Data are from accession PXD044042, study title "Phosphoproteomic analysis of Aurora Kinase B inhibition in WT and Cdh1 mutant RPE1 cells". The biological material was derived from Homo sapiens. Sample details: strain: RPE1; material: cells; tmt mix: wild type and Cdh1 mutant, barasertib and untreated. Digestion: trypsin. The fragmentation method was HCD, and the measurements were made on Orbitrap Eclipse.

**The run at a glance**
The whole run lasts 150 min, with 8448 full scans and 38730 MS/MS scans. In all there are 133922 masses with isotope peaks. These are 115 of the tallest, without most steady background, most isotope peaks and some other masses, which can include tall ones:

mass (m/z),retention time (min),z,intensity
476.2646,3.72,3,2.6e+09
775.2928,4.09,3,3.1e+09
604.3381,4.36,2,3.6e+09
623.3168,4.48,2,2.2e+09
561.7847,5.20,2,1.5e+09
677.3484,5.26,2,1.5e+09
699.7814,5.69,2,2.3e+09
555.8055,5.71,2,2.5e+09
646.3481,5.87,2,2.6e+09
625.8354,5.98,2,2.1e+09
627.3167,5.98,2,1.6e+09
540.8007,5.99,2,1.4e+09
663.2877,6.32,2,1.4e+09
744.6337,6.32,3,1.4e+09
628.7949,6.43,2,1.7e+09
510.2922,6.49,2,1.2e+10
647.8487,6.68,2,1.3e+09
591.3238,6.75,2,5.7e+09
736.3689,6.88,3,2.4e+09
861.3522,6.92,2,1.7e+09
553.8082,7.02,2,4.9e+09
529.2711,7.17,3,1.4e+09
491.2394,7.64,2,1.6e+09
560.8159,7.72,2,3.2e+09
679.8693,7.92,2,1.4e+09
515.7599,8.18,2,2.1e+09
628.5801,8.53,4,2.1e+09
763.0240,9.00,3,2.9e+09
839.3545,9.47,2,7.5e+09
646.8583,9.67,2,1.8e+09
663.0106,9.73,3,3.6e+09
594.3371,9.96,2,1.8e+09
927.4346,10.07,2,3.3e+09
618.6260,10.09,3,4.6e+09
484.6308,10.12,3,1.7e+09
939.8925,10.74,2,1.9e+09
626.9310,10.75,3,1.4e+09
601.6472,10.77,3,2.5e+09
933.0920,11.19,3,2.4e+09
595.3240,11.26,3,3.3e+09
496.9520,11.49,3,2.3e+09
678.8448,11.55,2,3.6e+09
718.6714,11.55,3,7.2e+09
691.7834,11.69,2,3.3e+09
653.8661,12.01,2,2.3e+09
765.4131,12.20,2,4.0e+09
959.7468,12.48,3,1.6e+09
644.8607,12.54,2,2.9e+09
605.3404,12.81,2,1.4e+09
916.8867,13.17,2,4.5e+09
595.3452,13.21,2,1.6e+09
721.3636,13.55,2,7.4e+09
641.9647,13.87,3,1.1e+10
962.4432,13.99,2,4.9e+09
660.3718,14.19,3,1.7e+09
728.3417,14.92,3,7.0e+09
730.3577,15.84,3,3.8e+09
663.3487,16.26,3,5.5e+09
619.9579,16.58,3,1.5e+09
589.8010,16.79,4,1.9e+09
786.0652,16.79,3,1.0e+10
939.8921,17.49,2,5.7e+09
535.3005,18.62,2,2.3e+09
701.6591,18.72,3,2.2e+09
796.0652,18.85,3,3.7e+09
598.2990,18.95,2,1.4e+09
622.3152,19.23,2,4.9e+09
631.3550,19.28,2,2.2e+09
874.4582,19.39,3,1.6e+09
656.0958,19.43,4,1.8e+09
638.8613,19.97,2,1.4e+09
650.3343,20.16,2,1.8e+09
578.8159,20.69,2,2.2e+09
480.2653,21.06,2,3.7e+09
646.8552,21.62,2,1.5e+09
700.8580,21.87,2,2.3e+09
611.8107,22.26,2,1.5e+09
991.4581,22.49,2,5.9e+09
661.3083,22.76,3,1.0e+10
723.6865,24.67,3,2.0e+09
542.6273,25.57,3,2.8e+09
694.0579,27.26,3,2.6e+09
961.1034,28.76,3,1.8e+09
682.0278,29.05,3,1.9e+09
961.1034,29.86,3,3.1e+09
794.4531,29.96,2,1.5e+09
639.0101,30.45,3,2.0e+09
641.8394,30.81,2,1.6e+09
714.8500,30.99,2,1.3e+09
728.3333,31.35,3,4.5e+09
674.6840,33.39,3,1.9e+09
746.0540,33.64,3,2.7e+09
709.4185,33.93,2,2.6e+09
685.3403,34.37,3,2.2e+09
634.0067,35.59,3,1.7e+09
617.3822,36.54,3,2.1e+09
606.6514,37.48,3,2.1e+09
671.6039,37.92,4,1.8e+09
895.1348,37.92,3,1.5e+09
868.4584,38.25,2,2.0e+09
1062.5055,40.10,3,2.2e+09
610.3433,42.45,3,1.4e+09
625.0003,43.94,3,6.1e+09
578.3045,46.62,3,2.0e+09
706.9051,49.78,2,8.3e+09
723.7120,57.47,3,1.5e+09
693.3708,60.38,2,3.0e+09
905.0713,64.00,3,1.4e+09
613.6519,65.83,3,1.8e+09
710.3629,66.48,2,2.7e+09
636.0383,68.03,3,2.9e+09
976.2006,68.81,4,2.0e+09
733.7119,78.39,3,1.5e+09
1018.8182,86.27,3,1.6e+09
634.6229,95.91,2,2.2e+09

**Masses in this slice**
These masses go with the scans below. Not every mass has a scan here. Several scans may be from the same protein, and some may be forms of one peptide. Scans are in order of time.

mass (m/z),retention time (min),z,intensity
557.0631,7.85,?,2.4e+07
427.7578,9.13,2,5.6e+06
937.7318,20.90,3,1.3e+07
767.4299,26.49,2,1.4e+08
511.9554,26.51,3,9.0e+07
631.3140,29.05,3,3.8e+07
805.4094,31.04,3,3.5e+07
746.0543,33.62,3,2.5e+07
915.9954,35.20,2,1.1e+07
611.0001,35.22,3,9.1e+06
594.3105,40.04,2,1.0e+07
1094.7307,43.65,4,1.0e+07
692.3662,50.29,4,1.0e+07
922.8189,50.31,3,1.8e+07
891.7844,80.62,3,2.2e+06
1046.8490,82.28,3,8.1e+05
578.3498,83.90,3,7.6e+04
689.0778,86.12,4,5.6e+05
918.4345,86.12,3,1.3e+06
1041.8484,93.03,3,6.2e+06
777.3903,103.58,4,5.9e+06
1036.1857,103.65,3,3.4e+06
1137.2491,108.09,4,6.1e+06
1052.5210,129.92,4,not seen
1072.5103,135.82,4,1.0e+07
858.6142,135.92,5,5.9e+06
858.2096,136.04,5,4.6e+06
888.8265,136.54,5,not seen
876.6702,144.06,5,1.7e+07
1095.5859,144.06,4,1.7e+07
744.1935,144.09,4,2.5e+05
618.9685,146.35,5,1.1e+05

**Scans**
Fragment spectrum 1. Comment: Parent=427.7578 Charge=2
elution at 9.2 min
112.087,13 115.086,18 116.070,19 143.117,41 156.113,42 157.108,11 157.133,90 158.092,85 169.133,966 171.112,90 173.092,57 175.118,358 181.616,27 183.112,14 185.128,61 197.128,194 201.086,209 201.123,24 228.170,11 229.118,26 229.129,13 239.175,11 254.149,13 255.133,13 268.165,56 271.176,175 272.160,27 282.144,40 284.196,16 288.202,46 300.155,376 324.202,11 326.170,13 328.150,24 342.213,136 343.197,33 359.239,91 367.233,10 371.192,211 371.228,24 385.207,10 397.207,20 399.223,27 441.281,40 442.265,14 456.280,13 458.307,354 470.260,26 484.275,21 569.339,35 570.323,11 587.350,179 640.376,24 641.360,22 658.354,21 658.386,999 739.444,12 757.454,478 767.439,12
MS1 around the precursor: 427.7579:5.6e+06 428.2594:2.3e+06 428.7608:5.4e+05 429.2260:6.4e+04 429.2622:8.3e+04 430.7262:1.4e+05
Sequences that fit: {"[+42.0106]-VSGPLALR": 0.99}
Source protein: Hypermethylated in cancer 2 protein (HIC2, Q96JB3)
Identified fragments:
- 112.087: immonium R-NH3
- 157.108: y1-H2O+
- 158.092: y1-NH3+
- 175.118: y1+
- 201.123: a2+
- 229.118: b2+
- 271.176: y2-NH3+
- 288.202: y2+
- 342.213: y3-NH3+
- 359.239: y3+

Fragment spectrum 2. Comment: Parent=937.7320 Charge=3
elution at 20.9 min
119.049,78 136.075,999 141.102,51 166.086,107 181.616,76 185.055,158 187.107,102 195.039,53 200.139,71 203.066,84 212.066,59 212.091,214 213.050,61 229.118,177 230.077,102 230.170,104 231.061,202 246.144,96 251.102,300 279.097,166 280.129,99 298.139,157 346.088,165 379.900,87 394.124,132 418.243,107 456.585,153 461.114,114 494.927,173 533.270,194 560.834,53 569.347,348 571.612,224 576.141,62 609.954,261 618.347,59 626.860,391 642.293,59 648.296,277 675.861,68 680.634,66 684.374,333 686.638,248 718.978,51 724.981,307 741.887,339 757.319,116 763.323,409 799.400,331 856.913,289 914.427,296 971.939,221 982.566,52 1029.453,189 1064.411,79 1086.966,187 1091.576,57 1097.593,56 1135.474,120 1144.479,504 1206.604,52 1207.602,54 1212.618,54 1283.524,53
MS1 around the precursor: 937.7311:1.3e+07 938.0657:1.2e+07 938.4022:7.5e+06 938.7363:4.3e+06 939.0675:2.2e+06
Sequences that fit: {"[+304.2071]-K[+304.2071]REDDDDDDDDDDDYDNL": 0.99}
Source protein: Transcription initiation factor TFIID subunit 9 (TAF9, Q16594)
Identified fragments:
- 136.075: immonium Y
- 203.066: internal-DD-CO
- 229.118: y2-NH3+
- 230.077: internal-DN
- 231.061: internal-DD
- 246.144: y2+
- 251.102: internal-DY-CO
- 279.097: internal-DY
- 346.088: internal-DDD
- 394.124: internal-DDY
- 461.114: internal-DDDD
- 560.834: b4-NH3++
- 569.347: b4++
- 618.347: b5-NH3++
- 626.860: b5++
- 675.861: b6-NH3++
- 684.374: b6++
- 741.887: b7++
- 799.400: b8++
- 856.913: b9++
- 914.427: b10++
- 971.939: b11++
- 1029.453: b12++
- 1086.966: b13++
- 1135.474: b14-H2O++
- 1144.479: b14++
- 1283.524: b16++

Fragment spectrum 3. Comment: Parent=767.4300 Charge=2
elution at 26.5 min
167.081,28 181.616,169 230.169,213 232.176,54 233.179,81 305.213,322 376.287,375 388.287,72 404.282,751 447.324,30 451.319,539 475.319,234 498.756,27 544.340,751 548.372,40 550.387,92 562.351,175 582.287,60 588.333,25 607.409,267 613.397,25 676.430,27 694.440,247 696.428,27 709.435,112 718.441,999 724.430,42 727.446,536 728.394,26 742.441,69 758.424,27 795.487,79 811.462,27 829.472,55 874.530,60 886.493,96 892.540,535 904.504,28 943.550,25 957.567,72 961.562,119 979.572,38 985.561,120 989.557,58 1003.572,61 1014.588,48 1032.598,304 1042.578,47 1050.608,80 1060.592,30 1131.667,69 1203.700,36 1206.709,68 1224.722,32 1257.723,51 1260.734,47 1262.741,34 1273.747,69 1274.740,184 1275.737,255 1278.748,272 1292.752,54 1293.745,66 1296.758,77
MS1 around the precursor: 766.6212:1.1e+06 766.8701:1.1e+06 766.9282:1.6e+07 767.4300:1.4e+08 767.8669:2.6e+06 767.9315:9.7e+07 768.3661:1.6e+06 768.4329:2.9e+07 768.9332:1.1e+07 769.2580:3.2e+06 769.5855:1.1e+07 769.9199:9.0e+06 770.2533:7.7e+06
Sequences that fit: {"[+304.2071]-VAS[+79.9663]PTSGVK[+304.2071]": 0.99}
Source protein: Insulin receptor substrate 2 (IRS2, Q9Y4H2)
Identified fragments:
- 305.213: intact tag
- 376.287: a1+
- 404.282: b1+
- 447.324: a2+
- 451.319: y1+
- 475.319: b2+
- 544.340: b3-H3PO4+
- 550.387: y2+
- 607.409: y3+
- 676.430: y4-H2O+
- 694.440: y4+
- 718.441: parent-H3PO4++
- 742.441: b5-H3PO4+
- 758.424: parent-H2O++
- 795.487: y5+
- 829.472: b6-H3PO4+
- 874.530: y6-H2O+
- 886.493: b7-H3PO4+
- 892.540: y6+
- 961.562: y7-H3PO4+
- 985.561: b8-H3PO4+
- 1032.598: y8-H3PO4+

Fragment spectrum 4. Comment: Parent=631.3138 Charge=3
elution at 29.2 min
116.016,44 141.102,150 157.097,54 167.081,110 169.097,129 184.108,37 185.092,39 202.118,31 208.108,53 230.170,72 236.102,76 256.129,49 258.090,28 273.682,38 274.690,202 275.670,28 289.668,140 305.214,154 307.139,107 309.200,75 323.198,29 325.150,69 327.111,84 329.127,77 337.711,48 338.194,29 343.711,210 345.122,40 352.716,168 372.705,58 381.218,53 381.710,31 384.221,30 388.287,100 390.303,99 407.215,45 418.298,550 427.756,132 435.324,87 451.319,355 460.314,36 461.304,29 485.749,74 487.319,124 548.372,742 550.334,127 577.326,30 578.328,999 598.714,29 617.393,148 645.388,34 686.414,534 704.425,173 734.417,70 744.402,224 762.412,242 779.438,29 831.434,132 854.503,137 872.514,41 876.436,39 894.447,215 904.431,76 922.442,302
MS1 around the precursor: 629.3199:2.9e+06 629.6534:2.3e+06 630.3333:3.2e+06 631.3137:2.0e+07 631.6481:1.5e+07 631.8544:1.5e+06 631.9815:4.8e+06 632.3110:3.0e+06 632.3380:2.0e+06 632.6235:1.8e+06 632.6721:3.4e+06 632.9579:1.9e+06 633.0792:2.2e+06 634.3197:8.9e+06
Sequences that fit: {"[+304.2071]-LC[+57.0215]PSC[+57.0215]PASS[+79.9663]PK[+304.2071]": 0.99}
Source protein: Insulin receptor substrate 2 (IRS2, Q9Y4H2)
Identified fragments:
- 141.102: internal-PA-CO
- 157.097: internal-PS-CO
- 167.081: internal-PS-H2O
- 169.097: internal-PA
- 185.092: internal-PS
- 256.129: internal-PAS
- 258.090: internal-C[+57.0215]P
- 274.690: y2++
- 305.214: intact tag
- 309.200: y3-H3PO4++
- 327.111: internal-C[+57.0215]PS-H2O
- 329.127: internal-C[+57.0215]PA
- 345.122: internal-C[+57.0215]PS
- 352.716: y4-H3PO4++
- 390.303: a1+
- 418.298: b1+
- 451.319: y1+
- 485.749: y6++
- 548.372: y2+
- 550.334: a2+
- 578.328: b2+
- 617.393: y3-H3PO4+
- 704.425: y4-H3PO4+
- 734.417: a4+
- 744.402: b4-H2O+
- 762.412: b4+
- 872.514: y6-H3PO4+
- 894.447: a5+
- 904.431: b5-H2O+
- 922.442: b5+

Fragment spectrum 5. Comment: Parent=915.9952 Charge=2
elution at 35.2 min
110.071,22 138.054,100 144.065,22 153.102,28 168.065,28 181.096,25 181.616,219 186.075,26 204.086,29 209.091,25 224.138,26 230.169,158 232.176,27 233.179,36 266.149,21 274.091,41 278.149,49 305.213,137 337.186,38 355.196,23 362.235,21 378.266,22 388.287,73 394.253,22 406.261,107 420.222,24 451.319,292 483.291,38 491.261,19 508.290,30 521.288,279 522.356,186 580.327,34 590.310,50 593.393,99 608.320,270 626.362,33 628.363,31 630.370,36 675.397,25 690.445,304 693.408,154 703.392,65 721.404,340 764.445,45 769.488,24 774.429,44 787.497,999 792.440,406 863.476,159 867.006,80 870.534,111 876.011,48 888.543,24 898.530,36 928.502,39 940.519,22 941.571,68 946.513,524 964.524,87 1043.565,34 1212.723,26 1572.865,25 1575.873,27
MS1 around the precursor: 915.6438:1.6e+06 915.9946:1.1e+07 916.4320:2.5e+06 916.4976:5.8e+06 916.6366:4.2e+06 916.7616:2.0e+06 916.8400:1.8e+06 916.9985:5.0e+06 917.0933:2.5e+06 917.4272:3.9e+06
Sequences that fit: {"[+304.2071]-TDSLAAT[+79.9663]PPAAK[+304.2071]": 0.99}
Source protein: Insulin receptor substrate 2 (IRS2, Q9Y4H2)
Identified fragments:
- 266.149: internal-PPA
- 305.213: intact tag
- 337.186: internal-PPAA
- 378.266: a1+
- 406.261: b1+
- 451.319: y1+
- 521.288: b2+
- 522.356: y2+
- 580.327: a3+
- 590.310: b3-H2O+
- 593.393: y3+
- 608.320: b3+
- 690.445: y4+
- 693.408: a4+
- 703.392: b4-H2O+
- 721.404: b4+
- 764.445: a5+
- 774.429: b5-H2O+
- 787.497: y5+
- 792.440: b5+
- 863.476: b6+
- 867.006: parent-H3PO4++
- 870.534: y6-H3PO4+
- 941.571: y7-H3PO4+
- 946.513: b7-H3PO4+
- 1043.565: b8-H3PO4+
- 1212.723: y10-H3PO4+

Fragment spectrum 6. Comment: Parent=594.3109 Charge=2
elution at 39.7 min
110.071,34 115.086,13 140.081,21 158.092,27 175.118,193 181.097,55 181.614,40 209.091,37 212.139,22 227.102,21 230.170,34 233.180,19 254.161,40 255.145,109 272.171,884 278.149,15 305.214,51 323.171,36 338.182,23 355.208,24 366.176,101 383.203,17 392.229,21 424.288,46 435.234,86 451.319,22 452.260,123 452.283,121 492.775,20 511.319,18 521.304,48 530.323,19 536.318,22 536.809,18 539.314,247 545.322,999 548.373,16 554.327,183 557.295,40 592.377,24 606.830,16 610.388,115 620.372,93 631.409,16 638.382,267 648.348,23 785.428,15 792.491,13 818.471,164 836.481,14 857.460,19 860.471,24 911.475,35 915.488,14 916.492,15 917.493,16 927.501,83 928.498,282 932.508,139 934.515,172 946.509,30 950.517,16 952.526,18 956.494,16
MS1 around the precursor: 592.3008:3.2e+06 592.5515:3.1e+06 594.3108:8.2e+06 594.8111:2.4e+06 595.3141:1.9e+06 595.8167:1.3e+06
Sequences that fit: {"[+304.2071]-FSVPT[+79.9663]PR": 0.99}
Source protein: Mediator of RNA polymerase II transcription subunit 13-like (MED13L, Q71F56)
Identified fragments:
- 158.092: y1-NH3+
- 175.118: y1+
- 254.161: y2-H2O+
- 255.145: y2-NH3+
- 272.171: y2+
- 305.214: intact tag
- 355.208: y3-H3PO4+
- 424.288: a1+
- 452.260: y4-H3PO4+
- 452.283: b1+
- 511.319: a2+
- 521.304: b2-H2O+
- 539.314: b2+
- 545.322: parent-H3PO4++
- 610.388: a3+
- 620.372: b3-H2O+
- 638.382: b3+
- 818.471: b5-H3PO4+

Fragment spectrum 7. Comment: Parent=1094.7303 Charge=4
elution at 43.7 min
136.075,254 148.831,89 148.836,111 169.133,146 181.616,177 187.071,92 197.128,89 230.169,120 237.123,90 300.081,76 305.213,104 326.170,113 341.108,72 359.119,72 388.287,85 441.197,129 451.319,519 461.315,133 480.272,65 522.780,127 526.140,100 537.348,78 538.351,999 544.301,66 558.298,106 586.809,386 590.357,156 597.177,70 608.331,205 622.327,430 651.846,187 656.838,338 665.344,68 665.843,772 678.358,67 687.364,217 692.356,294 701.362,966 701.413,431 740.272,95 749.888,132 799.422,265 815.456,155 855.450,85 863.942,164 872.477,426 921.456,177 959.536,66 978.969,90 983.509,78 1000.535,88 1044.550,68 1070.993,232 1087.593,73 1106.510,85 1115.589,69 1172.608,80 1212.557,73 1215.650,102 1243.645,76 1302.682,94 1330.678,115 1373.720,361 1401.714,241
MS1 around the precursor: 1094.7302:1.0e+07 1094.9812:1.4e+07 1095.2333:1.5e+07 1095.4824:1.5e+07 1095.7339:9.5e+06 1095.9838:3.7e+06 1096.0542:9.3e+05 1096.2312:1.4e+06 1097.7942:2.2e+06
Sequences that fit: {"[+304.2071]-REPGGWGAGASAPVEDDS[+79.9663]DAETYGEENDEQGNYSK[+304.2071]": 0.95}
Source protein: Cell death regulator Aven (AVEN, Q9NQS1)
Identified fragments:
- 136.075: immonium Y
- 169.133: internal-PV-CO
- 187.071: internal-DA
- 197.128: internal-PV
- 305.213: intact tag
- 326.170: internal-PVE
- 341.108: internal-END-H2O
- 359.119: internal-END
- 441.197: internal-PVED
- 451.319: y1+
- 461.315: b1+
- 522.780: b7++
- 538.351: y2+
- 558.298: b8++
- 586.809: b9++
- 590.357: b2+
- 622.327: b10++
- 656.838: b11-H2O++
- 665.843: b11++
- 692.356: b12-H2O++
- 701.362: b12++
- 701.413: y3+
- 749.888: b13++
- 799.422: b14++
- 815.456: y4+
- 855.450: y5-NH3+
- 863.942: b15++
- 872.477: y5+
- 921.456: b16++
- 978.969: b17++
- 983.509: y6-NH3+
- 1000.535: y6+
- 1044.550: b7+
- 1070.993: b19-H3PO4++
- 1087.593: a8+
- 1106.510: b20-H3PO4++
- 1115.589: b8+
- 1172.608: b9+
- 1215.650: a10+
- 1243.645: b10+
- 1302.682: a11+
- 1330.678: b11+
- 1373.720: a12+
- 1401.714: b12+

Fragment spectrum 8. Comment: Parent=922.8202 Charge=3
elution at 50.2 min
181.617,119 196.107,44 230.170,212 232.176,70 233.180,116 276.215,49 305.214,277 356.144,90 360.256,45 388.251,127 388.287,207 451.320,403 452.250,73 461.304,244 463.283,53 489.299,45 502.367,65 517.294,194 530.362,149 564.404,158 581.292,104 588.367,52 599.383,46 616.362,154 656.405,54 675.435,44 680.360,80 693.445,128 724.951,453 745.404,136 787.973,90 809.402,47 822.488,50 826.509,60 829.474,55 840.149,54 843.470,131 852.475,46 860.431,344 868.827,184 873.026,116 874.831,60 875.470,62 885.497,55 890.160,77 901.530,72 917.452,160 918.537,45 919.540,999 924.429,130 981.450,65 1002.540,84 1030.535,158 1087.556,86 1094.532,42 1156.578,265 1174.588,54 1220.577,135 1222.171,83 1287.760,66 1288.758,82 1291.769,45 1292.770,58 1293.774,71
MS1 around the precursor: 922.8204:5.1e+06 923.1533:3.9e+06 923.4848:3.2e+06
Sequences that fit: {"[+304.2071]-M[+15.9949]EVEDGLGS[+79.9663]PK[+304.2071]PEEIK[+304.2071]": 0.99}
Source protein: Mediator of RNA polymerase II transcription subunit 13-like (MED13L, Q71F56)
Identified fragments:
- 305.214: intact tag
- 356.144: internal-PEE
- 451.320: y1+
- 452.250: b1+
- 502.367: internal-PK[+304.2071]-CO
- 517.294: b2-CH4SO+
- 530.362: internal-PK[+304.2071]
- 564.404: y2+
- 581.292: b2+
- 616.362: b3-CH4SO+
- 675.435: y3-H2O+
- 680.360: b3+
- 693.445: y3+
- 724.951: y7++
- 745.404: b4-CH4SO+
- 787.973: y9-H3PO4++
- 809.402: b4+
- 822.488: y4+
- 860.431: b5-CH4SO+
- 873.026: y11-H3PO4++
- 875.470: b11-H3PO4++
- 885.497: internal-PK[+304.2071]PEE
- 890.160: parent-H3PO4+++
- 901.530: y5-H2O+
- 917.452: b6-CH4SO+
- 919.540: y5+
- 924.429: b5+
- 981.450: b6+
- 1030.535: b7-CH4SO+
- 1087.556: b8-CH4SO+
- 1094.532: b7+
- 1220.577: b9-H3PO4+

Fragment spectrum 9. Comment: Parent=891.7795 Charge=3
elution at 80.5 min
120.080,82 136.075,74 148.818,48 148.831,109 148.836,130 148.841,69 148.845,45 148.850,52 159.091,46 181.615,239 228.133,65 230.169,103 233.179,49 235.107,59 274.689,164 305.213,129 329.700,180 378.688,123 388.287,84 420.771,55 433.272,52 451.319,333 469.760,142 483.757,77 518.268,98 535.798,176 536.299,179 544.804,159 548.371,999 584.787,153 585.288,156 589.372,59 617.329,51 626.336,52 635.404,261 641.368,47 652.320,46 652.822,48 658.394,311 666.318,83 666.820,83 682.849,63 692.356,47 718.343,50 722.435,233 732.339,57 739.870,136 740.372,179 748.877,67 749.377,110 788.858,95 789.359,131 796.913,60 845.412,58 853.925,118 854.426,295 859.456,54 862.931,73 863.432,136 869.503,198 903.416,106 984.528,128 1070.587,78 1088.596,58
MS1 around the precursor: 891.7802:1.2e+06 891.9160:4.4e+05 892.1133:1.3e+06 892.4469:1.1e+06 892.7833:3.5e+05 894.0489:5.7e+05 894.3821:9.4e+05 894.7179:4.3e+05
Sequences that fit: {"[+304.2071]-QRS[+79.9663]PLSDYMNLDFSSPK[+304.2071]": 0.99}
Source protein: Insulin receptor substrate 2 (IRS2, Q9Y4H2)
Identified fragments:
- 120.080: immonium F
- 136.075: immonium Y
- 228.133: internal-NL
- 235.107: internal-FS
- 274.689: y2++
- 305.213: intact tag
- 329.700: b3-H3PO4++
- 378.688: b3++
- 433.272: b1+
- 451.319: y1+
- 483.757: b5++
- 518.268: b6-H2O++
- 535.798: b7-H3PO4++
- 536.299: b7-H3PO4++ iso1
- 548.371: y2+
- 584.787: b7++
- 585.288: b7++ iso1
- 589.372: b2+
- 617.329: b8-H3PO4++
- 635.404: y3+
- 658.394: b3-H3PO4+
- 666.318: b8++
- 666.820: b8++ iso1
- 682.849: b9-H3PO4++
- 722.435: y4+
- 739.870: b10-H3PO4++
- 740.372: b10-H3PO4++ iso1
- 788.858: b10++
- 789.359: b10++ iso1
- 853.925: b12-H3PO4++
- 869.503: y5+
- 984.528: y6+
- 1070.587: b7-H3PO4+

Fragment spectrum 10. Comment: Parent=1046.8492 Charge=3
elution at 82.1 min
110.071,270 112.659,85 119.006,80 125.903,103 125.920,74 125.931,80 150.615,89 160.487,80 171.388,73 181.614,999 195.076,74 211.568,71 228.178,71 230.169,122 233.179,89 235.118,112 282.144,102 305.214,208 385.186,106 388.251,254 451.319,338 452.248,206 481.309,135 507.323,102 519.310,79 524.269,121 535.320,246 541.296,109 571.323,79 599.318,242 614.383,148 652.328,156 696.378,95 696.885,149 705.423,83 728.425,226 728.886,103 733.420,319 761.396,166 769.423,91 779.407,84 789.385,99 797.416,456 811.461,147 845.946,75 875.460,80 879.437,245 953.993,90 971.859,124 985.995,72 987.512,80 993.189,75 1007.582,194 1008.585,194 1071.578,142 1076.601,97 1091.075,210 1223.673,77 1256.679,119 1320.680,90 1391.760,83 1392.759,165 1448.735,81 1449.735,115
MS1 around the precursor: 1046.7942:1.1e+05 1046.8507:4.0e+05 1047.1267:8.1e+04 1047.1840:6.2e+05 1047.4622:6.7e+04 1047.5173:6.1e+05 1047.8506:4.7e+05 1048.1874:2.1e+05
Sequences that fit: {"[+304.2071]-M[+15.9949]FPTPPSLEQHPAFS[+79.9663]PVM[+15.9949]NYK[+304.2071]": 0.99}
Source protein: Mediator of RNA polymerase II transcription subunit 13-like (MED13L, Q71F56)
Identified fragments:
- 110.071: immonium H
- 282.144: internal-PPS
- 305.214: intact tag
- 451.319: y1+
- 452.248: b1+
- 524.269: internal-PPSLE
- 535.320: b2-CH4SO+
- 571.323: a2+
- 599.318: b2+
- 614.383: y2+
- 652.328: internal-PPSLEQ
- 728.425: y3+
- 733.420: b4-CH4SO+
- 769.423: a4+
- 779.407: b4-H2O+
- 797.416: b4+
- 811.461: y4-CH4SO+
- 875.460: y4+
- 1007.582: y6-CH4SO+
- 1008.585: y6-CH4SO+ iso1
- 1071.578: y6+
- 1256.679: b9-CH4SO+
- 1320.680: b9+
- 1448.735: b10+
- 1449.735: b10+ iso1

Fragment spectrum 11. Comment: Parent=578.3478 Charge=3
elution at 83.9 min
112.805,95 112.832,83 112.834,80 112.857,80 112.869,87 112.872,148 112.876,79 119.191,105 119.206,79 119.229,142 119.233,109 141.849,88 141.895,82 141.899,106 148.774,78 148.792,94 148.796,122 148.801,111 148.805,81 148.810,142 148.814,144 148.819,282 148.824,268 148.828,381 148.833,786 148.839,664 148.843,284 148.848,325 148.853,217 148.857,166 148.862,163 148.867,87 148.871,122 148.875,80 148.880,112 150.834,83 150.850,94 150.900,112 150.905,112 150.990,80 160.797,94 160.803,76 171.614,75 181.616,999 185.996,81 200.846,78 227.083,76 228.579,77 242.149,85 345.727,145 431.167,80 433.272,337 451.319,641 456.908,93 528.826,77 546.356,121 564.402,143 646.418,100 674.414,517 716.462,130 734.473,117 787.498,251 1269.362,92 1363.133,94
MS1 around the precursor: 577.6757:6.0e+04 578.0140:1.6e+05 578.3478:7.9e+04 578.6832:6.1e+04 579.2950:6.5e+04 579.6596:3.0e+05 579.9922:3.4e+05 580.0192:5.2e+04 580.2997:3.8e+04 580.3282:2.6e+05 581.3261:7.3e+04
Sequences that fit: {"[+304.2071]-QLQLITS[+79.9663]LK[+304.2071] selected as M+1": 0.50, "[+304.2071]-QLQLIT[+79.9663]SLK[+304.2071] selected as M+1": 0.45}
Source protein: Shootin-1 (SHTN1, A0MZ66)
Identified fragments for the first candidate:
- 433.272: b1+
- 451.319: y1+
- 546.356: b2+
- 564.402: y2+
- 646.418: a3+
- 674.414: b3+
- 734.473: y4-H3PO4+
- 787.498: b4+

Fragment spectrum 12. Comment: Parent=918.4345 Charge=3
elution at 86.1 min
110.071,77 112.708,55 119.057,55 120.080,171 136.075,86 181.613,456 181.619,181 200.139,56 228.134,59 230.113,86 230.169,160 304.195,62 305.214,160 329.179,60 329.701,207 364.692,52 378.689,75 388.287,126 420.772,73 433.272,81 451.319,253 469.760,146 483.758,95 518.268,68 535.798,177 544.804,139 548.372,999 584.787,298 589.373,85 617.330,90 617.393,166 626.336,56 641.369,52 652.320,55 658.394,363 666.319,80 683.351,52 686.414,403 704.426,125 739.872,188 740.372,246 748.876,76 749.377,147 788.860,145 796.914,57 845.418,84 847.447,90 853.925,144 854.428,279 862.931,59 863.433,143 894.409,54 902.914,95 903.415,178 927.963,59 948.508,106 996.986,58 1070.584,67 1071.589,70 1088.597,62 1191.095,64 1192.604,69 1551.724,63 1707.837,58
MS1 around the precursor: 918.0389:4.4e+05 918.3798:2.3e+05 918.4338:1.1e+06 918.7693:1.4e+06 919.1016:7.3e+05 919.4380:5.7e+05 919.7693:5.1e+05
Compared with scan 9, the neutral mass is about 79.97 Da heavier. The peaks in common include scan 9's b2+, b3++, b5++, b7++, b8++, b10++, y1+ and y2+.
Sequences that fit: {"[+304.2071]-QRS[+79.9663]PLSDYMNLDFSS[+79.9663]PK[+304.2071]": 0.95, "[+304.2071]-QRS[+79.9663]PLSDYMNLDFS[+79.9663]SPK[+304.2071]": 0.05}
Source protein: Insulin receptor substrate 2 (IRS2, Q9Y4H2)
Identified fragments for the first candidate:
- 120.080: immonium F
- 136.075: immonium Y
- 200.139: internal-NL-CO
- 228.134: internal-NL
- 305.214: intact tag
- 329.701: b3-H3PO4++
- 378.689: b3++
- 433.272: b1+
- 451.319: y1+
- 483.758: b5++
- 518.268: b6-H2O++
- 535.798: b7-H3PO4++
- 548.372: y2+
- 584.787: b7++
- 589.373: b2+
- 617.330: b8-H3PO4++
- 617.393: y3-H3PO4+
- 658.394: b3-H3PO4+
- 666.319: b8++
- 704.426: y4-H3PO4+
- 739.872: b10-H3PO4++
- 740.372: b10-H3PO4++ iso1
- 788.860: b10++
- 853.925: b12-H3PO4++
- 854.428: b12-H3PO4++ iso1
- 902.914: b12++
- 903.415: b12++ iso1
- 1070.584: b7-H3PO4+
- 1071.589: b7-H3PO4+ iso1

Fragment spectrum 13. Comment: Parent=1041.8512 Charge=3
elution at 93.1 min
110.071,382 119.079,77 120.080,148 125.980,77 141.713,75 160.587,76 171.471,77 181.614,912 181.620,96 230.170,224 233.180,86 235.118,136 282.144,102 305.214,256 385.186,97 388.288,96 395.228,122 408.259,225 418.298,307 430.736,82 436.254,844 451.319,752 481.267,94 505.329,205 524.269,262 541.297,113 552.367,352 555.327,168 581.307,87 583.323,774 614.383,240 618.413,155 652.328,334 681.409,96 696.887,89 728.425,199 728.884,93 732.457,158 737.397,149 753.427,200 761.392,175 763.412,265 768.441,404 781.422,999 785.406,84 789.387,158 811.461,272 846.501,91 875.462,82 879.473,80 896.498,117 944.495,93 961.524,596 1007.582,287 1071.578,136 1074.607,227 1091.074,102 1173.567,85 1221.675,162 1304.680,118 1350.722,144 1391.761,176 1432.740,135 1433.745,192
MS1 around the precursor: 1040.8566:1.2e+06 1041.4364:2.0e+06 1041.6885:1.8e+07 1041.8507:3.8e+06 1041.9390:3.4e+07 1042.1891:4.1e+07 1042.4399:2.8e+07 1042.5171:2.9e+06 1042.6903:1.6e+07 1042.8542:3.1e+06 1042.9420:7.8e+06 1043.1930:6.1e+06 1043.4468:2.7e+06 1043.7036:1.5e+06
Sequences that fit: {"[+304.2071]-MFPTPPSLEQHPAFS[+79.9663]PVM[+15.9949]NYK[+304.2071] selected as M+1": 0.99}
Source protein: Mediator of RNA polymerase II transcription subunit 13-like (MED13L, Q71F56)
Identified fragments:
- 110.071: immonium H
- 120.080: immonium F
- 282.144: internal-PPS
- 305.214: intact tag
- 395.228: internal-PPSL
- 408.259: a1+
- 436.254: b1+
- 451.319: y1+
- 524.269: internal-PPSLE
- 555.327: a2+
- 583.323: b2+
- 614.383: y2+
- 652.328: internal-PPSLEQ
- 728.425: y3+
- 753.427: a4+
- 763.412: b4-H2O+
- 781.422: b4+
- 785.406: b11++
- 811.461: y4-CH4SO+
- 875.462: y4+
- 1007.582: y6-CH4SO+
- 1071.578: y6+
- 1304.680: b9+
- 1432.740: b10+
- 1433.745: b10+ iso1

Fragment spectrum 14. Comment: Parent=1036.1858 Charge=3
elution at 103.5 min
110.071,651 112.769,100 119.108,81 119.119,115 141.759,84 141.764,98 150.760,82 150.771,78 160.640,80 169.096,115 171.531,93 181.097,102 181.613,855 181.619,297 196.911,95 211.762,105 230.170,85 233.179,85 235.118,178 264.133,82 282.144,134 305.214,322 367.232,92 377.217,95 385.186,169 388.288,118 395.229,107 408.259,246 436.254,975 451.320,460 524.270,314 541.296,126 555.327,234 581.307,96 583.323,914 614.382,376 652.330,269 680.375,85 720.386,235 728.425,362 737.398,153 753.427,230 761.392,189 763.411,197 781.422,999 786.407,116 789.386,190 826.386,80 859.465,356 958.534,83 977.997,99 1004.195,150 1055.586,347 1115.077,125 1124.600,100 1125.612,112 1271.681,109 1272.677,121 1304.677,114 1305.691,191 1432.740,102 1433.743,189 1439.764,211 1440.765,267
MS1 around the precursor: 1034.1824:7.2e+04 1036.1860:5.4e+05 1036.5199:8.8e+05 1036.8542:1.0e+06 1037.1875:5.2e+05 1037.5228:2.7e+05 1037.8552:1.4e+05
Against scan 10, the neutral mass is about 31.99 Da lighter. Shared peaks include that scan's y1+, y2+ and y3+.
Sequences that fit: {"[+304.2071]-MFPTPPSLEQHPAFS[+79.9663]PVMNYK[+304.2071]": 0.99}
Source protein: Mediator of RNA polymerase II transcription subunit 13-like (MED13L, Q71F56)
Identified fragments:
- 110.071: immonium H
- 169.096: internal-PA
- 235.118: internal-HP
- 264.133: internal-PPS-H2O
- 282.144: internal-PPS
- 305.214: intact tag
- 395.229: internal-PPSL
- 408.259: a1+
- 436.254: b1+
- 451.320: y1+
- 524.270: internal-PPSLE
- 555.327: a2+
- 583.323: b2+
- 614.382: y2+
- 652.330: internal-PPSLEQ
- 680.375: b3+
- 720.386: y10-H3PO4++
- 728.425: y3+
- 753.427: a4+
- 763.411: b4-H2O+
- 781.422: b4+
- 859.465: y4+
- 958.534: y5+
- 1055.586: y6+
- 1124.600: y7-H3PO4+
- 1125.612: y7-H3PO4+ iso1
- 1271.681: y8-H3PO4+
- 1272.677: y8-H3PO4+ iso1
- 1304.677: b9+
- 1432.740: b10+
- 1439.764: y10-H3PO4+
- 1440.765: y10-H3PO4+ iso1

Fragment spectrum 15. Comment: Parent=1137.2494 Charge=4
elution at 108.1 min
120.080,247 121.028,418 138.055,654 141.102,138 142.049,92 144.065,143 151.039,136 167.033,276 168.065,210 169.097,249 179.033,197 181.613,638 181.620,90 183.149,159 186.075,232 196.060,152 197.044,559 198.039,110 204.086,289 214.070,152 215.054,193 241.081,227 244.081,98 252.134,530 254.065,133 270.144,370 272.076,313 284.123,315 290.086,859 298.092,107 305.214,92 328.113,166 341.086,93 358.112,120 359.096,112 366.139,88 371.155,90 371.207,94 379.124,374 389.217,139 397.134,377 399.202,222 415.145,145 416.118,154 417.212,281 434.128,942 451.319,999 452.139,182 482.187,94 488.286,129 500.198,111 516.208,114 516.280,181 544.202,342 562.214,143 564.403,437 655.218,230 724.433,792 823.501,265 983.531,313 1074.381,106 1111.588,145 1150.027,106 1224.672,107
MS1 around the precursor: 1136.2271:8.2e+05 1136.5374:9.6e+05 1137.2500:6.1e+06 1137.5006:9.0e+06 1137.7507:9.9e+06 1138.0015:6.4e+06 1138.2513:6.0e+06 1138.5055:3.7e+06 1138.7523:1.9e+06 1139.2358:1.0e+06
Sequences that fit: unidentified

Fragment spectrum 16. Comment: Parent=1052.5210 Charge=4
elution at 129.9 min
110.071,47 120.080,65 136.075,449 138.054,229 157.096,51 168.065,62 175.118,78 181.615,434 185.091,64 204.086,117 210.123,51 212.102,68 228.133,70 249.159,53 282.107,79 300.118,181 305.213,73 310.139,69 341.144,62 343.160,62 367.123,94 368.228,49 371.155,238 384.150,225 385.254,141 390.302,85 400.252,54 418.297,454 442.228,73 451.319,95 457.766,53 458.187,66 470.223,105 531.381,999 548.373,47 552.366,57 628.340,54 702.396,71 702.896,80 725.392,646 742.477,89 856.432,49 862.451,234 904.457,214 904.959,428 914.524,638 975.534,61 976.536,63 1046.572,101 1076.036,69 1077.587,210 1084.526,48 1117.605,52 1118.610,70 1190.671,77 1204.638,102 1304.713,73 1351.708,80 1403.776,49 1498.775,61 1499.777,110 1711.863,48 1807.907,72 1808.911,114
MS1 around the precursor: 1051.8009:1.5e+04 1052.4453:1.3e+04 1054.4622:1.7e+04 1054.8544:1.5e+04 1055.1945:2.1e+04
Sequences that fit: {"[+304.2071]-LLPNGDYLNVS[+79.9663]PSDAVTTGTPPDFFSAALHPGGEPLR": 0.55, "[+304.2071]-LLPNGDYLNVSPS[+79.9663]DAVTTGTPPDFFSAALHPGGEPLR": 0.20, "[+304.2071]-LLPNGDYLNVSPSDAVTTGT[+79.9663]PPDFFSAALHPGGEPLR": 0.15}
Source protein: Insulin receptor substrate 2 (IRS2, Q9Y4H2)
Identified fragments for the first candidate:
- 110.071: immonium H
- 120.080: immonium F
- 136.075: immonium Y
- 157.096: internal-PS-CO
- 175.118: y1+
- 185.091: internal-PS
- 212.102: internal-PN
- 228.133: internal-LN
- 282.107: internal-PSD-H2O
- 300.118: internal-PSD
- 305.213: intact tag
- 310.139: internal-PPD
- 341.144: internal-PGGE
- 368.228: y3-NH3+
- 371.155: internal-PSDA
- 384.150: internal-PNGD
- 385.254: y3+
- 390.302: a1+
- 418.297: b1+
- 470.223: internal-PSDAV
- 531.381: b2+
- 628.340: y6+
- 725.392: y7+
- 742.477: b4+
- 862.451: y8+
- 904.457: y17++
- 904.959: y17++ iso1
- 914.524: b6+
- 975.534: y9+
- 976.536: y9+ iso1
- 1046.572: y10+
- 1077.587: b7+
- 1117.605: y11+
- 1118.610: y11+ iso1
- 1190.671: b8+
- 1204.638: y12+
- 1304.713: b9+
- 1351.708: y13+
- 1403.776: b10+
- 1498.775: y14+
- 1499.777: y14+ iso1
- 1807.907: y17+
- 1808.911: y17+ iso1

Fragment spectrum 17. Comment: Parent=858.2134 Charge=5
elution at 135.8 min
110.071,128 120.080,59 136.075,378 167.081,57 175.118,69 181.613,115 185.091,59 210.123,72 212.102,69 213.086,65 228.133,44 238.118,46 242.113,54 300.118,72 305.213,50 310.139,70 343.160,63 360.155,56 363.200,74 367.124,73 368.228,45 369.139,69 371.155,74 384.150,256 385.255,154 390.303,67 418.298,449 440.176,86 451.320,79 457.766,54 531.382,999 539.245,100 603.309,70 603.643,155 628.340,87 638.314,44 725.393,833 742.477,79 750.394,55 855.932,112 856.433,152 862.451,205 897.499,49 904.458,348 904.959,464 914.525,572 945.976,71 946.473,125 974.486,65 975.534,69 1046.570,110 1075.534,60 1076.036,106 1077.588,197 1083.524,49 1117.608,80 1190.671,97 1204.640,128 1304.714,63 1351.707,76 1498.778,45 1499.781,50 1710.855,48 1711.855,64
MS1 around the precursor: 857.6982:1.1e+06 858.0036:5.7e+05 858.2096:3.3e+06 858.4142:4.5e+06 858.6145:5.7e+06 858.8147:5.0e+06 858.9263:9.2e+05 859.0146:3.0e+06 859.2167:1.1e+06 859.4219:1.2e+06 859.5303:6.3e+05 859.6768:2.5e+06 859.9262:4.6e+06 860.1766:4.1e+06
Sequences that fit: {"[+304.2071]-LLPNGDYLNVS[+79.9663]PSDAVTTGT[+79.9663]PPDFFSAALHPGGEPLR": 0.80, "[+304.2071]-LLPNGDYLNVSPS[+79.9663]DAVTTGT[+79.9663]PPDFFSAALHPGGEPLR": 0.15}
Source protein: Insulin receptor substrate 2 (IRS2, Q9Y4H2)
Identified fragments for the first candidate:
- 110.071: immonium H
- 120.080: immonium F
- 136.075: immonium Y
- 167.081: internal-PS-H2O
- 175.118: y1+
- 185.091: internal-PS
- 212.102: internal-PN
- 213.086: internal-PD
- 228.133: internal-LN
- 300.118: internal-PSD
- 305.213: intact tag
- 310.139: internal-PPD
- 360.155: internal-PDF
- 363.200: y7++
- 368.228: y3-NH3+
- 371.155: internal-PSDA
- 384.150: internal-PNGD
- 385.255: y3+
- 390.303: a1+
- 418.298: b1+
- 531.382: b2+
- 603.309: y17+++
- 628.340: y6+
- 725.393: y7+
- 742.477: b4+
- 855.932: y16++
- 856.433: y16++ iso1
- 862.451: y8+
- 897.499: b6-NH3+
- 904.458: y17++
- 904.959: y17++ iso1
- 914.525: b6+
- 945.976: y18-H3PO4++
- 946.473: y18-H3PO4++ iso1
- 974.486: y19-H3PO4++
- 975.534: y9+
- 1046.570: y10+
- 1075.534: y21-H3PO4++
- 1076.036: y21-H3PO4++ iso1
- 1077.588: b7+
- 1117.608: y11+
- 1190.671: b8+
- 1204.640: y12+
- 1304.714: b9+
- 1351.707: y13+
- 1498.778: y14+
- 1499.781: y14+ iso1
- 1710.855: y16+
- 1711.855: y16+ iso1

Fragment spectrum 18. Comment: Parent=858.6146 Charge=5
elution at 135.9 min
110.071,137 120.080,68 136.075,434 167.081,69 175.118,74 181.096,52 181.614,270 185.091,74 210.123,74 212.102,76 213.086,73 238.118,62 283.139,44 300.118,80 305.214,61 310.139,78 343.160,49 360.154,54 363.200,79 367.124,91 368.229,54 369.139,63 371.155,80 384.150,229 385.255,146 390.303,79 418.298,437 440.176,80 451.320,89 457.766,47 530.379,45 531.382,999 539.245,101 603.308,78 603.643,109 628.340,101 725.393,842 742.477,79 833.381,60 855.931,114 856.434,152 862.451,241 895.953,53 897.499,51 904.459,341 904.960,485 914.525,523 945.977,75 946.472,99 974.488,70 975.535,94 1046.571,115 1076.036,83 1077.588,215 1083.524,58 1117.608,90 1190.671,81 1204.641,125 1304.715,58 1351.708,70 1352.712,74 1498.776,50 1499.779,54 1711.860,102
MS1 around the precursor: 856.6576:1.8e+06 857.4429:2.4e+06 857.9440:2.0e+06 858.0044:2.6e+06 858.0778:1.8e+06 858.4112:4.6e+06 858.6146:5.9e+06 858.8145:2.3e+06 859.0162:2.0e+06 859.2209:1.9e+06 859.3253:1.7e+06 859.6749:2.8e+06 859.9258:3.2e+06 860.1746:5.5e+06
Sequences that fit: {"[+304.2071]-LLPNGDYLNVS[+79.9663]PSDAVTTGT[+79.9663]PPDFFSAALHPGGEPLR selected as M+2": 0.70, "[+304.2071]-LLPNGDYLNVSPS[+79.9663]DAVTTGT[+79.9663]PPDFFSAALHPGGEPLR selected as M+2": 0.10, "[+304.2071]-LLPNGDYLNVSPSDAVTT[+79.9663]GT[+79.9663]PPDFFSAALHPGGEPLR selected as M+2": 0.05, "[+304.2071]-LLPNGDYLNVSPSDAVT[+79.9663]TGT[+79.9663]PPDFFSAALHPGGEPLR selected as M+2": 0.05}
Source protein: Insulin receptor substrate 2 (IRS2, Q9Y4H2)
Identified fragments for the first candidate:
- 110.071: immonium H
- 120.080: immonium F
- 136.075: immonium Y
- 167.081: internal-PS-H2O
- 175.118: y1+
- 185.091: internal-PS
- 212.102: internal-PN
- 213.086: internal-PD
- 300.118: internal-PSD
- 305.214: intact tag
- 310.139: internal-PPD
- 360.154: internal-PDF
- 363.200: y7++
- 368.229: y3-NH3+
- 371.155: internal-PSDA
- 384.150: internal-PNGD
- 385.255: y3+
- 390.303: a1+
- 418.298: b1+
- 531.382: b2+
- 603.308: y17+++
- 603.643: y17+++ iso1
- 628.340: y6+
- 725.393: y7+
- 742.477: b4+
- 855.931: y16++
- 856.434: y16++ iso1
- 862.451: y8+
- 895.953: y17-NH3++
- 897.499: b6-NH3+
- 904.459: y17++
- 904.960: y17++ iso1
- 914.525: b6+
- 945.977: y18-H3PO4++
- 946.472: y18-H3PO4++ iso1
- 974.488: y19-H3PO4++
- 975.535: y9+
- 1046.571: y10+
- 1077.588: b7+
- 1117.608: y11+
- 1190.671: b8+
- 1204.641: y12+
- 1304.715: b9+
- 1351.708: y13+
- 1352.712: y13+ iso1
- 1498.776: y14+
- 1499.779: y14+ iso1

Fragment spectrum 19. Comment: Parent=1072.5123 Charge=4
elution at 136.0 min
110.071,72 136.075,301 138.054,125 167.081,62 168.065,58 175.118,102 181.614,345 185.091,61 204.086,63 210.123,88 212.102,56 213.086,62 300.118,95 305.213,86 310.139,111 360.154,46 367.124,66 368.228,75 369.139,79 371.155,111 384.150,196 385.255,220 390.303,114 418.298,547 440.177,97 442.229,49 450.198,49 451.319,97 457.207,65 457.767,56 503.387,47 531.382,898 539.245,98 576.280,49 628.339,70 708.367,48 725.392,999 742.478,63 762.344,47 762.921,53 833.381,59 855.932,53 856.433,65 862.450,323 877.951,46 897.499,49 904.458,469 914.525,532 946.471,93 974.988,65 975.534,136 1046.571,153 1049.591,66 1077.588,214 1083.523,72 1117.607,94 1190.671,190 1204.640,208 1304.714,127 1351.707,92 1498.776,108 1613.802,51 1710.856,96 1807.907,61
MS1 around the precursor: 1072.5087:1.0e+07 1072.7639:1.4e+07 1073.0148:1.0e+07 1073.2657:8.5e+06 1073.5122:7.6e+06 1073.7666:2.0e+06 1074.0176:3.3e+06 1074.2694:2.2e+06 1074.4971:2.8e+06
Sequences that fit: {"[+304.2071]-LLPNGDYLNVS[+79.9663]PSDAVTTGT[+79.9663]PPDFFSAALHPGGEPLR": 0.35, "[+304.2071]-LLPNGDYLNVS[+79.9663]PS[+79.9663]DAVTTGTPPDFFSAALHPGGEPLR": 0.20, "[+304.2071]-LLPNGDYLNVS[+79.9663]PSDAVT[+79.9663]TGTPPDFFSAALHPGGEPLR": 0.10, "[+304.2071]-LLPNGDYLNVS[+79.9663]PSDAVTT[+79.9663]GTPPDFFSAALHPGGEPLR": 0.10}
Source protein: Insulin receptor substrate 2 (IRS2, Q9Y4H2), if the peptide is right
Identified fragments for the first candidate:
- 110.071: immonium H
- 136.075: immonium Y
- 167.081: internal-PS-H2O
- 175.118: y1+
- 185.091: internal-PS
- 212.102: internal-PN
- 213.086: internal-PD
- 300.118: internal-PSD
- 305.213: intact tag
- 310.139: internal-PPD
- 360.154: internal-PDF
- 368.228: y3-NH3+
- 371.155: internal-PSDA
- 384.150: internal-PNGD
- 385.255: y3+
- 390.303: a1+
- 418.298: b1+
- 457.207: internal-PPDF
- 503.387: a2+
- 531.382: b2+
- 628.339: y6+
- 708.367: y7-NH3+
- 725.392: y7+
- 742.478: b4+
- 855.932: y16++
- 856.433: y16++ iso1
- 862.450: y8+
- 897.499: b6-NH3+
- 904.458: y17++
- 914.525: b6+
- 975.534: y9+
- 1046.571: y10+
- 1049.591: a7+
- 1077.588: b7+
- 1117.607: y11+
- 1190.671: b8+
- 1204.640: y12+
- 1304.714: b9+
- 1351.707: y13+
- 1498.776: y14+
- 1613.802: y15+
- 1710.856: y16+
- 1807.907: y17+

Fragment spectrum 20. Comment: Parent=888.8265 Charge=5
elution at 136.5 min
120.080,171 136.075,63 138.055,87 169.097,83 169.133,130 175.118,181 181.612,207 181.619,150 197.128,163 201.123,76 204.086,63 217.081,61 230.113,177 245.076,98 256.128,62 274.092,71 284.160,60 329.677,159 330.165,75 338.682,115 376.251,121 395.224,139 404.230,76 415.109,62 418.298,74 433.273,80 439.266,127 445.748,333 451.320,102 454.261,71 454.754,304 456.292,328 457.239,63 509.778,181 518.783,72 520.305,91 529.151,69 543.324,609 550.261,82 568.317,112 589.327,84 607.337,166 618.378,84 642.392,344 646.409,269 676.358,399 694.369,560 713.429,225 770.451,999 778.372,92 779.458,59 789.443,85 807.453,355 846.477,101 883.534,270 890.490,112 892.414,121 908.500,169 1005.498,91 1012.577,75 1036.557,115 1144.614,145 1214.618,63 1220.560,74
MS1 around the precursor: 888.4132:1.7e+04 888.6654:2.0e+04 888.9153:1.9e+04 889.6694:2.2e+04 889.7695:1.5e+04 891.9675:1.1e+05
Sequences that fit: {"[+304.2071]-AGSSSLTQVT[+79.9663]DLAPSLHDLDNIFDNSDDDELGAVSPALR": 0.50, "[+304.2071]-AGSSSLTQVTDLAPS[+79.9663]LHDLDNIFDNSDDDELGAVSPALR": 0.20, "[+304.2071]-AGSSSLTQVTDLAPSLHDLDNIFDNS[+79.9663]DDDELGAVSPALR": 0.20}
Source protein: Mediator of RNA polymerase II transcription subunit 13-like (MED13L, Q71F56)
Identified fragments for the first candidate:
- 120.080: immonium F
- 169.097: internal-AP
- 175.118: y1+
- 201.123: internal-SL
- 217.081: internal-DE-CO
- 230.113: internal-TQ
- 245.076: internal-DE
- 256.128: internal-APS
- 284.160: internal-VSP
- 376.251: b1+
- 433.273: b2+
- 439.266: y4-NH3+
- 456.292: y4+
- 520.305: b3+
- 543.324: y5+
- 550.261: internal-PSLHD
- 589.327: b4-H2O+
- 607.337: b4+
- 642.392: y6+
- 676.358: b5-H2O+
- 694.369: b5+
- 713.429: y7+
- 770.451: y8+
- 779.458: a6+
- 789.443: b6-H2O+
- 807.453: b6+
- 883.534: y9+
- 890.490: b7-H2O+
- 908.500: b7+
- 1012.577: y10+
- 1036.557: b8+

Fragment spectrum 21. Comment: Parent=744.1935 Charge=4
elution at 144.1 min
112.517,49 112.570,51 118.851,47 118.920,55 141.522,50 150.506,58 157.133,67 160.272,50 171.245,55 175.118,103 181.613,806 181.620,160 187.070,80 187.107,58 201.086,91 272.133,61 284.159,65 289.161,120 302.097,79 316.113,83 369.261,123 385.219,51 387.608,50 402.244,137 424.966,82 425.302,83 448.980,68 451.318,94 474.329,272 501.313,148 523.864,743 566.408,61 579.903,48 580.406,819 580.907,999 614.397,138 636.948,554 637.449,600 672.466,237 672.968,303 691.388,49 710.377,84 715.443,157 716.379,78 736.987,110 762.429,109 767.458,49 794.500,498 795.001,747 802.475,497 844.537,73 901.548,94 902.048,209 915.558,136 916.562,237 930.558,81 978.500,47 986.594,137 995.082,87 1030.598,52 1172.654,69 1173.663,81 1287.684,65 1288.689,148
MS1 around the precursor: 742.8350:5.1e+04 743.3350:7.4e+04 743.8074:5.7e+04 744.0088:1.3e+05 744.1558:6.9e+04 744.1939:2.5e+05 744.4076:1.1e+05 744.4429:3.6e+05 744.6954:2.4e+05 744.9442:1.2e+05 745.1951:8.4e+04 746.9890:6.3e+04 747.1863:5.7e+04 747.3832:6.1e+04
Sequences that fit: {"[+304.2071]-K[+304.2071]PLVIIAEDVDGEALSTLVLNR": 0.99}
Source protein: 60 kDa heat shock protein, mitochondrial (HSPD1, P10809)
Identified fragments:
- 175.118: y1+
- 187.070: internal-GE
- 201.086: internal-AE
- 272.133: y2-NH3+
- 289.161: y2+
- 302.097: internal-DGE
- 316.113: internal-AED
- 369.261: b1++
- 385.219: y3-NH3+
- 402.244: y3+
- 474.329: b3++
- 501.313: y4+
- 523.864: b4++
- 580.406: b5++
- 580.907: b5++ iso1
- 614.397: y5+
- 636.948: b6++
- 637.449: b6++ iso1
- 672.466: b7++
- 672.968: b7++ iso1
- 715.443: y6+
- 736.987: b8++
- 794.500: b9++
- 795.001: b9++ iso1
- 802.475: y7+
- 901.548: b11++
- 915.558: y8+
- 986.594: y9+
- 1172.654: y11+
- 1173.663: y11+ iso1
- 1287.684: y12+

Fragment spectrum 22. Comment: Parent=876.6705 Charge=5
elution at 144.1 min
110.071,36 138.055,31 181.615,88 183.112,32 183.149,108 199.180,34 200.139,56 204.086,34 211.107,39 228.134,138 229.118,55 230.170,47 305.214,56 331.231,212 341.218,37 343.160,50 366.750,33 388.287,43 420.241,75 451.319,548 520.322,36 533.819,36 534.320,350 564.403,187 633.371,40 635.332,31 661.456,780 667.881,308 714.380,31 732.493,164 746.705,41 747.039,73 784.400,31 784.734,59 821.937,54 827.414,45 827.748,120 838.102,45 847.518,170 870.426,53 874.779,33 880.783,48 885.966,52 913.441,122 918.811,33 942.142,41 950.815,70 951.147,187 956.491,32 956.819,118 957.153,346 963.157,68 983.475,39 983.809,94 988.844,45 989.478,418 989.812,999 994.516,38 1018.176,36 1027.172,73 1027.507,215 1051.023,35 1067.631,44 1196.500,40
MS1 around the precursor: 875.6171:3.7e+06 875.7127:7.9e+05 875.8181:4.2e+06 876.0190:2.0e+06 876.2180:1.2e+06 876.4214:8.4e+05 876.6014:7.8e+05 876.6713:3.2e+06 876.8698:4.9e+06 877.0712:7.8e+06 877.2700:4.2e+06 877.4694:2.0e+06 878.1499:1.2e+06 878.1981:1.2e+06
Sequences that fit: {"[+304.2071]-DSQK[+304.2071]PTS[+79.9663]PLQSAGDHLEEELDLLLNLDAPIK[+304.2071]": 0.95}
Source protein: Cell death regulator Aven (AVEN, Q9NQS1)
Identified fragments:
- 110.071: immonium H
- 200.139: internal-LN-CO
- 228.134: internal-LN
- 229.118: internal-LD
- 305.214: intact tag
- 331.231: y3++
- 341.218: internal-LLN
- 343.160: internal-NLD
- 366.750: y4++
- 420.241: b1+
- 451.319: y1+
- 534.320: b4++
- 564.403: y2+
- 633.371: b6++
- 635.332: b3+
- 661.456: y3+
- 667.881: b7-H3PO4++
- 732.493: y4+
- 746.705: b15+++
- 747.039: b15+++ iso1
- 784.400: b16+++
- 784.734: b16+++ iso1
- 821.937: b9++
- 827.414: b17+++
- 827.748: b17+++ iso1
- 847.518: y5+
- 870.426: b18+++
- 885.966: b10++
- 913.441: b19+++
- 956.491: b12-NH3++
- 989.478: b21+++
- 989.812: b21+++ iso1
- 1027.172: b22+++
- 1027.507: b22+++ iso1
- 1051.023: b14++
- 1067.631: b4+

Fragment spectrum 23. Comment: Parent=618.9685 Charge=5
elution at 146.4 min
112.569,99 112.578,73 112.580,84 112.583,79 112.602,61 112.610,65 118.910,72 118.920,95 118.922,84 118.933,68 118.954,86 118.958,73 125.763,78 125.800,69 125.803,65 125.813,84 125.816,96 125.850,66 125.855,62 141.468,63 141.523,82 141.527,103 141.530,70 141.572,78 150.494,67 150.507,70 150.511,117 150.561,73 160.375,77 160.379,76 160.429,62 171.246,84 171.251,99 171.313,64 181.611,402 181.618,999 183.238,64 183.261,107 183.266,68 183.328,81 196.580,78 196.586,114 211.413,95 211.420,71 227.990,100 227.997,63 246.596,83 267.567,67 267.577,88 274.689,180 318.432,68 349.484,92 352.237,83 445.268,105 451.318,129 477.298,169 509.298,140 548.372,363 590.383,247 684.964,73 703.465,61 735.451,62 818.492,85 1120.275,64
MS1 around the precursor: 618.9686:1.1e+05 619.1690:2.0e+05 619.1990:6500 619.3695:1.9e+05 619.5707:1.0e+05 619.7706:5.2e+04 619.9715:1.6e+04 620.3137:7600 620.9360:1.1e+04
Sequences that fit: {"[+304.2071]-TALLDAAGVASLLTTAEVVVTEIPK[+304.2071]": 0.90}
Source protein: 60 kDa heat shock protein, mitochondrial (HSPD1, P10809)
Identified fragments:
- 274.689: y2++
- 451.318: y1+
- 477.298: b2+
- 548.372: y2+
- 590.383: b3+
- 703.465: b4+
- 818.492: b5+

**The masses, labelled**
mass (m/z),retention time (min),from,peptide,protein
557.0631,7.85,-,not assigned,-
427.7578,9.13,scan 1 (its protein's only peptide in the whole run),[+42.0106]-VSGPLALR,HIC2 (rests on one peptide)
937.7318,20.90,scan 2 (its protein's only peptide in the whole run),[+304.2071]-K[+304.2071]REDDDDDDDDDDDYDNL,TAF9 (rests on one peptide)
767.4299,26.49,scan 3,[+304.2071]-VAS[+79.9663]PTSGVK[+304.2071],IRS2
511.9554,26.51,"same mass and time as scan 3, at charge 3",[+304.2071]-VAS[+79.9663]PTSGVK[+304.2071],IRS2
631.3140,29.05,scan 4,[+304.2071]-LC[+57.0215]PSC[+57.0215]PASS[+79.9663]PK[+304.2071],IRS2
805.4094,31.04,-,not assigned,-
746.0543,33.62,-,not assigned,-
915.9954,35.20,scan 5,[+304.2071]-TDSLAAT[+79.9663]PPAAK[+304.2071],IRS2
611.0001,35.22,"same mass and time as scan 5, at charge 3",[+304.2071]-TDSLAAT[+79.9663]PPAAK[+304.2071],IRS2
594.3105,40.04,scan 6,[+304.2071]-FSVPT[+79.9663]PR,MED13L
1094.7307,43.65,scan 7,[+304.2071]-REPGGWGAGASAPVEDDS[+79.9663]DAETYGEENDEQGNYSK[+304.2071],AVEN
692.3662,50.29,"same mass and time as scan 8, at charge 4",[+304.2071]-M[+15.9949]EVEDGLGS[+79.9663]PK[+304.2071]PEEIK[+304.2071],MED13L
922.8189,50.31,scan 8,[+304.2071]-M[+15.9949]EVEDGLGS[+79.9663]PK[+304.2071]PEEIK[+304.2071],MED13L
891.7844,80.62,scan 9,[+304.2071]-QRS[+79.9663]PLSDYMNLDFSSPK[+304.2071],IRS2
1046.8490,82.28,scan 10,[+304.2071]-M[+15.9949]FPTPPSLEQHPAFS[+79.9663]PVM[+15.9949]NYK[+304.2071],MED13L
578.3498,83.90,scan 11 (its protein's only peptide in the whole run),[+304.2071]-QLQLITS[+79.9663]LK[+304.2071] selected as M+1 (site uncertain),SHTN1 (rests on one peptide)
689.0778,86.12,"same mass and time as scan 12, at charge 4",[+304.2071]-QRS[+79.9663]PLSDYMNLDFSS[+79.9663]PK[+304.2071] (site uncertain),IRS2
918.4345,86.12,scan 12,[+304.2071]-QRS[+79.9663]PLSDYMNLDFSS[+79.9663]PK[+304.2071] (site uncertain),IRS2
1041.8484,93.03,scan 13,[+304.2071]-MFPTPPSLEQHPAFS[+79.9663]PVM[+15.9949]NYK[+304.2071] selected as M+1,MED13L
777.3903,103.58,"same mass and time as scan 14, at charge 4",[+304.2071]-MFPTPPSLEQHPAFS[+79.9663]PVMNYK[+304.2071],MED13L
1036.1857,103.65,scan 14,[+304.2071]-MFPTPPSLEQHPAFS[+79.9663]PVMNYK[+304.2071],MED13L
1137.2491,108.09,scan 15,not assigned,-
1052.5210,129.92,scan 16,[+304.2071]-LLPNGDYLNVS[+79.9663]PSDAVTTGTPPDFFSAALHPGGEPLR (site uncertain),IRS2
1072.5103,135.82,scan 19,[+304.2071]-LLPNGDYLNVS[+79.9663]PSDAVTTGT[+79.9663]PPDFFSAALHPGGEPLR (only a guess),"IRS2, if the peptide is right"
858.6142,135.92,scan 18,[+304.2071]-LLPNGDYLNVS[+79.9663]PSDAVTTGT[+79.9663]PPDFFSAALHPGGEPLR selected as M+2 (site uncertain),IRS2
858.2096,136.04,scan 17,[+304.2071]-LLPNGDYLNVS[+79.9663]PSDAVTTGT[+79.9663]PPDFFSAALHPGGEPLR (site uncertain),IRS2
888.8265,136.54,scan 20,[+304.2071]-AGSSSLTQVT[+79.9663]DLAPSLHDLDNIFDNSDDDELGAVSPALR (site uncertain),MED13L
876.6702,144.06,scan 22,[+304.2071]-DSQK[+304.2071]PTS[+79.9663]PLQSAGDHLEEELDLLLNLDAPIK[+304.2071],AVEN
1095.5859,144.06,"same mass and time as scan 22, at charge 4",[+304.2071]-DSQK[+304.2071]PTS[+79.9663]PLQSAGDHLEEELDLLLNLDAPIK[+304.2071],AVEN
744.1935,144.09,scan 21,[+304.2071]-K[+304.2071]PLVIIAEDVDGEALSTLVLNR,HSPD1
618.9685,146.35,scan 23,[+304.2071]-TALLDAAGVASLLTTAEVVVTEIPK[+304.2071],HSPD1

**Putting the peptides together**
- Scans 3, 4, 5, 9, 12, 16, 17 and 18: 5 peptides of Insulin receptor substrate 2 (IRS2, Q9Y4H2). These scans cover residues 344-355, 612-622, 760-796, 971-987 and 1098-1106 of its 1338 residues. Scan 19 may belong here too.
- Scans 6, 8, 10, 13, 14 and 20: 4 peptides of Mediator of RNA polymerase II transcription subunit 13-like (MED13L, Q71F56). These scans cover residues 792-830, 864-884, 915-930 and 1046-1052 of its 2210 residues.
- Scans 7 and 22: 2 peptides of Cell death regulator Aven (AVEN, Q9NQS1). These scans cover residues 77-111 and 267-297 of its 362 residues.
- Scans 21 and 23: 2 peptides of 60 kDa heat shock protein, mitochondrial (HSPD1, P10809). These scans cover residues 269-290 and 527-551 of its 573 residues.